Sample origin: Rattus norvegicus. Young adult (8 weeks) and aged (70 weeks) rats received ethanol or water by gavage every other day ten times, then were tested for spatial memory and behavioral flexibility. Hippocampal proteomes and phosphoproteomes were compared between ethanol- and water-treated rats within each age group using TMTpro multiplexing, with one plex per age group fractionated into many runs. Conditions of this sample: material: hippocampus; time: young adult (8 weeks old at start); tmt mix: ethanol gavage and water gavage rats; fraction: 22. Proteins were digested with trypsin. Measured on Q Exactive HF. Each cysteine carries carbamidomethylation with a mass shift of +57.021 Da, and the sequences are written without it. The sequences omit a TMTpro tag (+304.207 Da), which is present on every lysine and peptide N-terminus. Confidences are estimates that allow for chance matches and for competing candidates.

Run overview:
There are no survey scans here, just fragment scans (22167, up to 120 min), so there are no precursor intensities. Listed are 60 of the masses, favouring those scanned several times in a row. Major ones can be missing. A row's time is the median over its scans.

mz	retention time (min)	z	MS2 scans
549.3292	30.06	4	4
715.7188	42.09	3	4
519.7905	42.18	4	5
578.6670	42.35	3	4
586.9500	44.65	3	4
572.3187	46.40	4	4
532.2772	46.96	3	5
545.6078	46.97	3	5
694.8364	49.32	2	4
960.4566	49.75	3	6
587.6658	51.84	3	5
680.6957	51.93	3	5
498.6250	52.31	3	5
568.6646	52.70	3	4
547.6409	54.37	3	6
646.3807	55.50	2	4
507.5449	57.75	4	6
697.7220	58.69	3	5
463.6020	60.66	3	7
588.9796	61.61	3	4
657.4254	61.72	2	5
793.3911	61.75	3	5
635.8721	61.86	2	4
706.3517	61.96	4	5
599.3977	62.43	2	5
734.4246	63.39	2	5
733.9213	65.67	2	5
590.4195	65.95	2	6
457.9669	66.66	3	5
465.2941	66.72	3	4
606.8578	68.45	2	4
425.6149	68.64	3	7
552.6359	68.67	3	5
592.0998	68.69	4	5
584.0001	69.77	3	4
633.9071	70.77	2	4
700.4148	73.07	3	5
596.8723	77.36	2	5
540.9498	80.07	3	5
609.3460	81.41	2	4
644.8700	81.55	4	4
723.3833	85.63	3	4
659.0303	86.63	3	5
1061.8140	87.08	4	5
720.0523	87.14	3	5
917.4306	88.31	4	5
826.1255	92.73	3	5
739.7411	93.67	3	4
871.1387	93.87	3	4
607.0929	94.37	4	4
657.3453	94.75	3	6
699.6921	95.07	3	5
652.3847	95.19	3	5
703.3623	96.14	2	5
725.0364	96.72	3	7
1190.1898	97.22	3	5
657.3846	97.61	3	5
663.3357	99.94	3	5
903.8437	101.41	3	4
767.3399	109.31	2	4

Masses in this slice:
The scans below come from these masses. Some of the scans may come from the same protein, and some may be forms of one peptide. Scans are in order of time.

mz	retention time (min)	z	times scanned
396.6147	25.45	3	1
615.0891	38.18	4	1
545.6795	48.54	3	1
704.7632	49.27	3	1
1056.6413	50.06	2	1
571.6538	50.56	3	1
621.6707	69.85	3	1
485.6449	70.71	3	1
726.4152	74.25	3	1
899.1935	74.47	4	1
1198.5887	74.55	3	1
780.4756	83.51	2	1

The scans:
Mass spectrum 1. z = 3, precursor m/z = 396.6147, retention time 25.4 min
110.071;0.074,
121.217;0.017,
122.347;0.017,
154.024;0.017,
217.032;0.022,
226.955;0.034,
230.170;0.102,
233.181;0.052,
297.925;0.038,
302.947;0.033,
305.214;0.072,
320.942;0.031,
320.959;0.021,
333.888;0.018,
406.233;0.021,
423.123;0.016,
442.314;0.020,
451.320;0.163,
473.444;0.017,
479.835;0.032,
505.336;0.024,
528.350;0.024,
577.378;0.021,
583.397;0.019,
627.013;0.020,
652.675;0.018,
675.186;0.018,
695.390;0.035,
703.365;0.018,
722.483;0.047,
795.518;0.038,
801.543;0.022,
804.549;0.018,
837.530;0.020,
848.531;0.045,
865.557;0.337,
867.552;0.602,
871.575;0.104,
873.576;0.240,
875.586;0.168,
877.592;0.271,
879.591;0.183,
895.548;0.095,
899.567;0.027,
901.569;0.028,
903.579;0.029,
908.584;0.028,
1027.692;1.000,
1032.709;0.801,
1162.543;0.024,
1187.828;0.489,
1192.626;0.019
Annotation: none
Sequence: no confident match

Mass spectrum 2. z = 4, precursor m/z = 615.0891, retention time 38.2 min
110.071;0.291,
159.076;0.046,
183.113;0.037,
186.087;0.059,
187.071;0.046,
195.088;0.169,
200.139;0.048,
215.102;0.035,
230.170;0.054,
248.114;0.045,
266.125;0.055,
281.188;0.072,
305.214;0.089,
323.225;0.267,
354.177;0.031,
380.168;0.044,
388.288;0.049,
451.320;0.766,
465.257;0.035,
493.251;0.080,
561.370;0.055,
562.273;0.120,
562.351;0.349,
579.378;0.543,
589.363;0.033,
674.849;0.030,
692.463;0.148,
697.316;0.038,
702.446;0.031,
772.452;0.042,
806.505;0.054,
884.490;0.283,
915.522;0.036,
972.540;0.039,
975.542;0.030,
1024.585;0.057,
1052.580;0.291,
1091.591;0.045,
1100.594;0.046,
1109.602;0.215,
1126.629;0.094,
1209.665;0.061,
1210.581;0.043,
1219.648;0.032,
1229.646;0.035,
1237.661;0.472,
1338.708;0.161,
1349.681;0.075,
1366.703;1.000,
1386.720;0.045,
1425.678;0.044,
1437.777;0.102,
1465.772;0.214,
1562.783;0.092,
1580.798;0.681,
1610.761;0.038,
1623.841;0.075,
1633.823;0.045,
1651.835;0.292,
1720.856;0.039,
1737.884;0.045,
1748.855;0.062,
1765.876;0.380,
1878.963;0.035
Annotation:
1366.703: b12
451.320: y1
1580.798: b14
579.378: y2
1237.661: b11
1765.876: b16
562.351: y2-NH3
1651.835: b15
110.071: imm(H)
1052.580: b9
884.490: b7
1109.602: b10
1465.772: b13
1338.708: a12
692.463: y3
1437.777: a13
1562.783: b14-H2O
305.214: intact tag
1623.841: a15
1349.681: b12-NH3
1748.855: b16-NH3
1209.665: a11
186.087: internal-GQ
1024.585: a9
561.370: y2-H2O
806.505: y4
187.071: internal-DA
159.076: internal-DA-CO
1633.823: b15-H2O
1737.884: a16
1091.591: b10-H2O
1878.963: b17
215.102: internal-VD
1219.648: b11-H2O
354.177: internal-PAGQ
674.849: b12-H2O²⁺
975.542: y6-NH3
Sequence: HGAGGISPAGQEVDANLQK
Probability correct: 99%
Source protein: Metaxin (Mtx3, A0ABK0LPS2)

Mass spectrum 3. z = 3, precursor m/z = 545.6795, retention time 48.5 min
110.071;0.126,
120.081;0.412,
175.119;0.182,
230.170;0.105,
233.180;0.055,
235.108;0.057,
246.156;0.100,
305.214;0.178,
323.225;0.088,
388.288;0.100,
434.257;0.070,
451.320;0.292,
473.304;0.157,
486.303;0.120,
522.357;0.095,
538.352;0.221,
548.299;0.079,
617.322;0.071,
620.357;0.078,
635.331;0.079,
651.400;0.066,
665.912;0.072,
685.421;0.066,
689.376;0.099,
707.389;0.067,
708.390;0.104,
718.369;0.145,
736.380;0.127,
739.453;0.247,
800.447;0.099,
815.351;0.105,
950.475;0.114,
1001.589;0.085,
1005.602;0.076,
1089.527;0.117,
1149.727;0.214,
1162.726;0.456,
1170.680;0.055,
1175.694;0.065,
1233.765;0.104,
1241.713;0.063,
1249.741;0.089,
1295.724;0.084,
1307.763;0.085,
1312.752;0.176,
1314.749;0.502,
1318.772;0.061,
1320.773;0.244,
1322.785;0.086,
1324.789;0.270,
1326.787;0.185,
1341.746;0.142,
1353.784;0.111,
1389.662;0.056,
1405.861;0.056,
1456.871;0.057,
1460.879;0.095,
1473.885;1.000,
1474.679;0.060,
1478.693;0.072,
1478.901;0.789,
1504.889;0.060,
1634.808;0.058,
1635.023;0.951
Annotation:
1635.023: parent
1162.726: y7
120.081: imm(F)
1149.727: b5
175.119: y1
305.214: intact tag
473.304: b2
486.303: y4
1233.765: y8
Sequence: PAPFKPITR
Probability correct: 60%
Source protein: Large ribosomal subunit protein uL16m (Mrpl16, Q5M818), if the peptide is right

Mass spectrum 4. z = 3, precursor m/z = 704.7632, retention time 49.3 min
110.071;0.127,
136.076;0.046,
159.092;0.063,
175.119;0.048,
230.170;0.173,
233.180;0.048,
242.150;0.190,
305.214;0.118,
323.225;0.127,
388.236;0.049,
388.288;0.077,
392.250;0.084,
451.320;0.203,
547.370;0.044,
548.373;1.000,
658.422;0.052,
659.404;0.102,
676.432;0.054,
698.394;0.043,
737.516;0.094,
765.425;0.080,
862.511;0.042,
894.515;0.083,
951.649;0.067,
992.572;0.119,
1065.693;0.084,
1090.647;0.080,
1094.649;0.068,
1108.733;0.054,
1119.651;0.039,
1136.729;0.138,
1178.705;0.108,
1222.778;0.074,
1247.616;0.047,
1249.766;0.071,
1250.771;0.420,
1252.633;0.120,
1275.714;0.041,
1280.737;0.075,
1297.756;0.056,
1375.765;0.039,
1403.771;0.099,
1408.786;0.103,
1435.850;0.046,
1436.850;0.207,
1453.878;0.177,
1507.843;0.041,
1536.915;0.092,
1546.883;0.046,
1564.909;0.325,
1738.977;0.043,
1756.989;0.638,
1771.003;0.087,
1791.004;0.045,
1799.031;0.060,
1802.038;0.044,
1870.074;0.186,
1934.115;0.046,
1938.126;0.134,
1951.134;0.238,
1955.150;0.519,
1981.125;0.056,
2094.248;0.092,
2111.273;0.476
Annotation:
548.373: y2
1250.771: b7
1564.909: b9
1436.850: b8
451.320: y1
1136.729: b6
305.214: intact tag
659.404: y3-NH3
737.516: b1
1536.915: a9
1065.693: b5
1222.778: a7
951.649: b3
159.092: imm(W)
1108.733: a6
676.432: y3
658.422: y3-H2O
862.511: y4
1375.765: y10
Sequence: KLTGGANWQPK
Probability correct: 99%
Source protein: Clathrin coat assembly protein AP180 (Snap91, Q05140)

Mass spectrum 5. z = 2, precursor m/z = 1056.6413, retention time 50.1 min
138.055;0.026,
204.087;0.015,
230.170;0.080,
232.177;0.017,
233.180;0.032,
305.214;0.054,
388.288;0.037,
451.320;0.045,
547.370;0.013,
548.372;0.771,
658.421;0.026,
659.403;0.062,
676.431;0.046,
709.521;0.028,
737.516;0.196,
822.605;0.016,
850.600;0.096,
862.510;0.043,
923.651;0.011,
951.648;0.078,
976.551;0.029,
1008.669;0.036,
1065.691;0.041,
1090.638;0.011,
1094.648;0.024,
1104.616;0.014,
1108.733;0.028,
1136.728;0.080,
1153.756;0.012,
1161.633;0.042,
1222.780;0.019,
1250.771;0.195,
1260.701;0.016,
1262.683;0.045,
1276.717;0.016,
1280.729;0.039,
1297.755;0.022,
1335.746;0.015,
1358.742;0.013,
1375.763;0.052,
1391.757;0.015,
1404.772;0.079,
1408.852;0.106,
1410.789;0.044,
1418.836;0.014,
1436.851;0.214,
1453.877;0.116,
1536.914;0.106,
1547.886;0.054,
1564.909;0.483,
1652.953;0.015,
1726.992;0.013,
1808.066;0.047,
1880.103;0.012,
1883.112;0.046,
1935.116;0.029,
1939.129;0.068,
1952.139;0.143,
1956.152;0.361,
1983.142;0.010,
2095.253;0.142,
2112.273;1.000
The same neutral mass as scan 4, at another charge. The peaks in common include that scan's b7, b8, b9, y1, y2, y3, y4 and y10.
Annotation:
2112.273: parent
548.372: y2
1564.909: b9
1436.851: b8
737.516: b1
1250.771: b7
1408.852: a8
1536.914: a9
850.600: b2
1136.728: b6
951.648: b3
659.403: y3-NH3
1547.886: b9-NH3
305.214: intact tag
1375.763: y10
676.431: y3
451.320: y1
1262.683: y9
862.510: y4
1161.633: y8
1065.691: b5
1008.669: b4
976.551: y5
1108.733: a6
709.521: a1
658.421: y3-H2O
1222.780: a7
822.605: a2
1418.836: b8-H2O
1104.616: y7
1358.742: y10-NH3
923.651: a3
Sequence: KLTGGANWQPK
Probability correct: 99%
Source protein: Clathrin coat assembly protein AP180 (Snap91, Q05140)

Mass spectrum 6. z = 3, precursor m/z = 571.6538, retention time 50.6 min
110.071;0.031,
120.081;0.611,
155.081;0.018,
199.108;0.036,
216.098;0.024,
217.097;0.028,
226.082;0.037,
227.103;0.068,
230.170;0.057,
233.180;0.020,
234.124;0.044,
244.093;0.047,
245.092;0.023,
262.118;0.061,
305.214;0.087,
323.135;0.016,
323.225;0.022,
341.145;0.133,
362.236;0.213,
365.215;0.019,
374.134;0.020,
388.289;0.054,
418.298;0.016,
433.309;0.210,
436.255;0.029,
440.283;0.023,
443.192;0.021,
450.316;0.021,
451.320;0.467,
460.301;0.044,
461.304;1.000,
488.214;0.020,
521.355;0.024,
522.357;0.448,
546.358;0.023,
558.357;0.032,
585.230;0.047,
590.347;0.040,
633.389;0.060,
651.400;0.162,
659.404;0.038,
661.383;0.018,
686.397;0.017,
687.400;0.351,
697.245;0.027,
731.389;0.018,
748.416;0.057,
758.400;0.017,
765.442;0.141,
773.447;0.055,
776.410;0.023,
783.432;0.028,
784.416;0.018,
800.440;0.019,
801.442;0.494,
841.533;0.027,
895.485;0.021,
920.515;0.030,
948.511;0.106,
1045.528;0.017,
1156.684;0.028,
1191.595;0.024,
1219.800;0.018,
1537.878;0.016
Annotation:
461.304: b2
120.081: imm(F)
801.442: b5
451.320: y1
522.357: y2
687.400: b4
362.236: b1
433.309: a2
651.400: y3
765.442: y4
341.145: internal-PEN
948.511: b6
305.214: intact tag
227.103: internal-PE
262.118: internal-NF
633.389: y3-H2O
748.416: y4-NH3
773.447: a5
244.093: internal-EN
234.124: internal-NF-CO
659.404: a4
226.082: internal-EN-H2O
199.108: internal-PE-CO
558.357: b3
920.515: a6
783.432: b5-H2O
216.098: internal-EN-CO
1191.595: b8
895.485: y5-NH3
488.214: internal-PENF
784.416: b5-NH3
1045.528: b7-NH3
323.135: internal-PEN-H2O
Sequence: GVPENFNEAK
Probability correct: 99%
Source protein: Metabotropic glutamate receptor 7 (Grm7, P35400)

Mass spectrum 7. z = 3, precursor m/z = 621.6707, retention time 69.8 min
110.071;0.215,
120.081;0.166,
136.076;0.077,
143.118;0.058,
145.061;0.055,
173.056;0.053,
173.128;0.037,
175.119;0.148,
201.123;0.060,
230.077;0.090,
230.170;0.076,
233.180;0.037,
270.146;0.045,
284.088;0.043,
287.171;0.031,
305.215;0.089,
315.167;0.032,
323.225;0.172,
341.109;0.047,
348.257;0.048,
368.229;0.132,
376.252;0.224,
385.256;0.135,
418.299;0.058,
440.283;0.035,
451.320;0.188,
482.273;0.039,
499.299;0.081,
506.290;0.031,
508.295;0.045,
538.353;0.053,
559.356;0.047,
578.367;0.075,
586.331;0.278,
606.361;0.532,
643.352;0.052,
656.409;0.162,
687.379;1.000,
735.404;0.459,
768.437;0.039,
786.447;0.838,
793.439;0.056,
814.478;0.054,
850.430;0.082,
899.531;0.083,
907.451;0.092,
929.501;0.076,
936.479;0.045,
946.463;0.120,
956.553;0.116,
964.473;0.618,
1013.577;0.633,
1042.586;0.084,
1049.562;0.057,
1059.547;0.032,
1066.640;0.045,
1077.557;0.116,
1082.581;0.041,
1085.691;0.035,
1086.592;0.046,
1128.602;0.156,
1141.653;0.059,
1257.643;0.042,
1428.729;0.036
Annotation:
687.379: y6
786.447: y7
1013.577: y10
964.473: b7
606.361: b3
735.404: b4
586.331: y5
376.252: b1
1128.602: y11
175.119: y1
385.256: y3
368.229: y3-NH3
946.463: b7-H2O
1077.557: b8
956.553: y9
907.451: b6
230.077: internal-N[+0.9840]GG
305.215: intact tag
899.531: y8
850.430: b5
499.299: y4
578.367: a3
201.123: internal-VT
1049.562: a8
145.061: internal-N[+0.9840]G-CO
173.056: internal-N[+0.9840]G
348.257: a1
936.479: a7
1257.643: y12
482.273: y4-NH3
768.437: y7-H2O
173.128: internal-VT-CO
1059.547: b8-H2O
Sequence: AMVEN[+0.9840]GGLVTSNPLR
Probability correct: 99%
Source protein: Very long-chain specific acyl-CoA dehydrogenase, mitochondrial (Acadvl, P45953)

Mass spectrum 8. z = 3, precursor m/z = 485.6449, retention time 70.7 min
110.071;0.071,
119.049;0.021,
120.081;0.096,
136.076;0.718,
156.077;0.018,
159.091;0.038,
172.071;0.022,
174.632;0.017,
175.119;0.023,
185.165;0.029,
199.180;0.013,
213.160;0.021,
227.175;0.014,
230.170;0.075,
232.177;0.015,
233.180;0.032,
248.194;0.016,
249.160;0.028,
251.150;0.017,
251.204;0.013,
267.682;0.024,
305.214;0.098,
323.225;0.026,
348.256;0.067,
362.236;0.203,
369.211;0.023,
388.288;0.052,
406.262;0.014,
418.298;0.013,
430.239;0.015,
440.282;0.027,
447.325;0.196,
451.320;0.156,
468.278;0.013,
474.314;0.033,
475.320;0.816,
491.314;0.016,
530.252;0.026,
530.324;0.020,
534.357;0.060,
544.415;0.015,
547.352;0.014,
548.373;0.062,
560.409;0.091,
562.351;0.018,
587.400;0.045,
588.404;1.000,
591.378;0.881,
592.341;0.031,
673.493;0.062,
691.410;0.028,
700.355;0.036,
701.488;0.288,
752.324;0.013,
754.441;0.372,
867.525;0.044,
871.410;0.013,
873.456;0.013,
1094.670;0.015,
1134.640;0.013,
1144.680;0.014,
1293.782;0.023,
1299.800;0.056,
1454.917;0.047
Annotation:
588.404: b3
591.378: y3
475.320: b2
136.076: imm(Y)
754.441: y4
701.488: b4
362.236: b1
447.325: a2
451.320: y1
305.214: intact tag
560.409: a3
673.493: a4
534.357: y2
1454.917: parent
867.525: y5
267.682: y2²⁺
369.211: y4-NH3²⁺
227.175: internal-IL
547.352: y7²⁺
199.180: internal-IL-CO
Sequence: GILLYGT[-18.0106]K
Probability correct: 90%
Source protein: Very long-chain specific acyl-CoA dehydrogenase, mitochondrial (Acadvl, P45953)

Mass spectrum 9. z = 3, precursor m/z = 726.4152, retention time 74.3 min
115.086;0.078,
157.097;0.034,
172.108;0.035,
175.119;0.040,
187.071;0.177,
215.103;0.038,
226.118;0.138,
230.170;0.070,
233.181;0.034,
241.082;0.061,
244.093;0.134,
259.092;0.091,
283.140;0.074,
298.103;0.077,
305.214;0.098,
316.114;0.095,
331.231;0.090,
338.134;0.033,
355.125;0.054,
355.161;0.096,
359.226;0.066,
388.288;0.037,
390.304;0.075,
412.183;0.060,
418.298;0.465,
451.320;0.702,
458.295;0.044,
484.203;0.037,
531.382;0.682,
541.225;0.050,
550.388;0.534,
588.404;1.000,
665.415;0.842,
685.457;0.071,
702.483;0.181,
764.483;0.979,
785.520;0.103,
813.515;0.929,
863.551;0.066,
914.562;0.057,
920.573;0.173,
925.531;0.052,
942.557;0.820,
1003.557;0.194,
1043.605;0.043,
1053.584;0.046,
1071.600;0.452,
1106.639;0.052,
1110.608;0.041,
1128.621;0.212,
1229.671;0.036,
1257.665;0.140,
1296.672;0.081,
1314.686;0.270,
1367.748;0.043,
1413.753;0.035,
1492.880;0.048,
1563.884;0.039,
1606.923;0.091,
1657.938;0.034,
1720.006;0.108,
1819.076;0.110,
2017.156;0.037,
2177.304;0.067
Annotation:
588.404: b3
764.483: y4
813.515: b5
665.415: y3
942.557: b6
451.320: y1
531.382: b2
550.388: y2
418.298: b1
1071.600: b7
1314.686: b10
1128.621: b8
187.071: internal-EG
920.573: y6
1257.665: b9
226.118: internal-PQ
244.093: internal-GEG
785.520: a5
305.214: intact tag
355.161: internal-PQE
316.114: internal-EEG
259.092: internal-EE
1296.672: b10-H2O
298.103: internal-EEG-H2O
390.304: a1
283.140: internal-GPQ
685.457: b4
863.551: y5
241.082: internal-EE-H2O
412.183: internal-GPQE
914.562: a6
925.531: b6-NH3
1106.639: y8
541.225: internal-PQEEG
1053.584: b7-H2O
1043.605: a7
1110.608: b8-H2O
215.103: internal-VD
484.203: internal-PQEE
1229.671: a9
1413.753: b11
157.097: internal-GV
Sequence: LLGPQEEGEGVVDVK
Probability correct: 99%
Source protein: Peroxisomal membrane protein PEX14 (Pex14, Q642G4)

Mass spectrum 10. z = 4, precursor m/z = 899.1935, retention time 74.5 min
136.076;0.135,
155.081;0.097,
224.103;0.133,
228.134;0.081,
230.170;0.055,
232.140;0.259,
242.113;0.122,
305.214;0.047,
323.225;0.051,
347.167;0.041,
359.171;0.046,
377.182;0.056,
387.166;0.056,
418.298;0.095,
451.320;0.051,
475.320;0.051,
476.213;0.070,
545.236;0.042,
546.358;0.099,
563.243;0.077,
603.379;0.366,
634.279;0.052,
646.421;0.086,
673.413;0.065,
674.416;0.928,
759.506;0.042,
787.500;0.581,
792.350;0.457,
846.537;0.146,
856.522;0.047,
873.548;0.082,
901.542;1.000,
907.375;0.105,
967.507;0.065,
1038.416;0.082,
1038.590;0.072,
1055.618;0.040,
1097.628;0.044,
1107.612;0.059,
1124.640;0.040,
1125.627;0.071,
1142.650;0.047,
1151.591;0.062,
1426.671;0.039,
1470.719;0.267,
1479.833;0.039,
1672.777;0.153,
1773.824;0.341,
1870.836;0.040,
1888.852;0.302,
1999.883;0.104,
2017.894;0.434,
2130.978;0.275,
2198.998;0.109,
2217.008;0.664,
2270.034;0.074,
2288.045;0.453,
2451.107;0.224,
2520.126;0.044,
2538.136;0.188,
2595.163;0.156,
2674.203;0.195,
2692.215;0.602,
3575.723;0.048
Annotation:
901.542: b7
674.416: b5
787.500: b6
792.350: y8
2017.894: y16
603.379: b4
1773.824: y14
1888.852: y15
2130.978: y17
1470.719: y11
232.140: y2
1672.777: y13
136.076: imm(Y)
224.103: internal-PGS-H2O
242.113: internal-PGS
907.375: y9
1999.883: y16-H2O
546.358: b3
155.081: internal-PG
418.298: b1
646.421: a5
1038.416: y10
873.548: a7
228.134: internal-LN
563.243: y5
1038.590: b9-NH3
1125.627: b10-NH3
476.213: y4
634.279: y6
475.320: b2
1142.650: b10
305.214: intact tag
545.236: y5-H2O
759.506: a6
347.167: y3
1870.836: y15-H2O
1124.640: b10-H2O
1055.618: b9
Sequence: LGAGALNPGSYASLEDTSDKMDGTASEDGR
Probability correct: 99%
Source protein: CLIP-associating protein 2 (Clasp2, Q99JD4)

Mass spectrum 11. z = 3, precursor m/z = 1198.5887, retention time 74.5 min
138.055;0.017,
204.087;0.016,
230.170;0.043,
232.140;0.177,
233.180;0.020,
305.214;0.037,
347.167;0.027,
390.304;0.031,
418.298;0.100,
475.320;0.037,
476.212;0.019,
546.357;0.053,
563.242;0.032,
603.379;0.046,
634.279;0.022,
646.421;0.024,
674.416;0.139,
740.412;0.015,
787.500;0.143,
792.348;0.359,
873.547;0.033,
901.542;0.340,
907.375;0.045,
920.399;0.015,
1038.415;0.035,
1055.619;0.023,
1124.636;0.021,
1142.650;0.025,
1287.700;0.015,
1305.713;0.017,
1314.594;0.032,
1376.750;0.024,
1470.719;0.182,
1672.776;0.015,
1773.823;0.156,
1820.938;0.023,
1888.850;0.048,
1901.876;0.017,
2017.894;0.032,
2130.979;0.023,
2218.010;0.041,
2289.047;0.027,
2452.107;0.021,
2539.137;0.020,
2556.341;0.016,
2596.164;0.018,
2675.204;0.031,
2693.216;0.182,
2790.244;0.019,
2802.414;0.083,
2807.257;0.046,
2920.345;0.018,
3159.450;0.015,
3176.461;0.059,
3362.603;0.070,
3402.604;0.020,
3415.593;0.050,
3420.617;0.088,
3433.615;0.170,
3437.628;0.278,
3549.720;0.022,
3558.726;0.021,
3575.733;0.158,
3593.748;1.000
Same neutral mass as scan 10, at another charge and at about the same time. Recurring here: that scan's y9, y10, y11, y13, y14, y15, y16 and y17.
Annotation:
3593.748: parent
792.348: y8
901.542: b7
2693.216: y23
1470.719: y11
232.140: y2
1773.823: y14
787.500: b6
674.416: b5
418.298: b1
2802.414: b22
3362.603: b28
3176.461: y29
546.357: b3
1888.850: y15
2807.257: y24
603.379: b4
907.375: y9
2218.010: y18
305.214: intact tag
475.320: b2
1038.415: y10
873.547: a7
2017.894: y16
563.242: y5
390.304: a1
2675.204: y23-H2O
347.167: y3
2289.047: y19
1142.650: b10
1376.750: b12
646.421: a5
1055.619: b9
1820.938: b16
2130.979: y17
634.279: y6
2452.107: y20
1124.636: b10-H2O
3402.604: b29-NH3
2539.137: y21
2790.244: y24-NH3
476.212: y4
2596.164: y22
2920.345: y25
1305.713: b11
2556.341: b20
3159.450: y29-NH3
1672.776: y13
1287.700: b11-H2O
Sequence: LGAGALNPGSYASLEDTSDKMDGTASEDGR
Probability correct: 99%
Source protein: CLIP-associating protein 2 (Clasp2, Q99JD4)

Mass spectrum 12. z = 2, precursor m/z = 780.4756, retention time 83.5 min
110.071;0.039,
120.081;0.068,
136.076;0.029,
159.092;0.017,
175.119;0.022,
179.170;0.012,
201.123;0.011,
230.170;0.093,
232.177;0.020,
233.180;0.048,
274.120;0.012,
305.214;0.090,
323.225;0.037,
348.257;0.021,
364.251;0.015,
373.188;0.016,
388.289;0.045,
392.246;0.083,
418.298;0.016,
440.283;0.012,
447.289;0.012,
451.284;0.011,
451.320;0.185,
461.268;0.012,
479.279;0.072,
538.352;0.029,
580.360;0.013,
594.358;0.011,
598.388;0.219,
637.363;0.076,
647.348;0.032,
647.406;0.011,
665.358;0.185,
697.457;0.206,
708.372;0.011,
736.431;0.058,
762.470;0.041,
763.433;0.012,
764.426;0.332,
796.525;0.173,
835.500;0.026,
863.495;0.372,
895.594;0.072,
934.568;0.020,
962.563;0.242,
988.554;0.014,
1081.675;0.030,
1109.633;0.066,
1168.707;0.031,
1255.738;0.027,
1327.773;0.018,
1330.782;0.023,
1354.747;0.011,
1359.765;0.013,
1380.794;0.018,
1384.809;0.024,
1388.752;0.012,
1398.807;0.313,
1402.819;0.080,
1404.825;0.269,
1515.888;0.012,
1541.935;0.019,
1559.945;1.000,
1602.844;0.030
Annotation:
1559.945: parent
863.495: b5
764.426: b4
962.563: b6
598.388: y2
697.457: y3
451.320: y1
665.358: b3
796.525: y4
305.214: intact tag
392.246: b1
637.363: a3
479.279: b2
895.594: y5
120.081: imm(F)
1109.633: b7
736.431: a4
647.348: b3-H2O
1168.707: y7
1081.675: y6
835.500: a5
934.568: a6
159.092: imm(W)
373.188: internal-SWV
364.251: a1
274.120: internal-SW
461.268: b2-H2O
451.284: a2
Sequence: SSWVVVFK
Probability correct: 99%
Source protein: Clathrin coat assembly protein AP180 (Snap91, Q05140) (or a close relative)

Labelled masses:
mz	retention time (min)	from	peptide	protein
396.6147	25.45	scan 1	not assigned	-
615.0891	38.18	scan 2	HGAGGISPAGQEVDANLQK	Mtx3
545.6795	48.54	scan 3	PAPFKPITR (uncertain)	Mrpl16, if the peptide is right
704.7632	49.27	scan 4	KLTGGANWQPK	Snap91
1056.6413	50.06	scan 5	KLTGGANWQPK	Snap91
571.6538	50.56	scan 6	GVPENFNEAK	Grm7
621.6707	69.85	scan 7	AMVEN[+0.9840]GGLVTSNPLR	Acadvl
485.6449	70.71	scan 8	GILLYGT[-18.0106]K	Acadvl
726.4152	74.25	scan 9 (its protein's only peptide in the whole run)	LLGPQEEGEGVVDVK	Pex14 (rests on one peptide)
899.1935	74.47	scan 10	LGAGALNPGSYASLEDTSDKMDGTASEDGR	Clasp2
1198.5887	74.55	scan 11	LGAGALNPGSYASLEDTSDKMDGTASEDGR	Clasp2
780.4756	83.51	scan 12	SSWVVVFK	Snap91 (or a close relative)

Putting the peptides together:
- Scans 4, 5 and 12: 2 peptides of Clathrin coat assembly protein AP180 (Snap91, Q05140). These scans cover residues 70-77 and 800-810 of its 915 residues. 1 of the peptides could also come from a close relative.
- Scans 7 and 8: 2 peptides of Very long-chain specific acyl-CoA dehydrogenase, mitochondrial (Acadvl, P45953). These scans cover residues 188-195 and 640-654 of its 655 residues.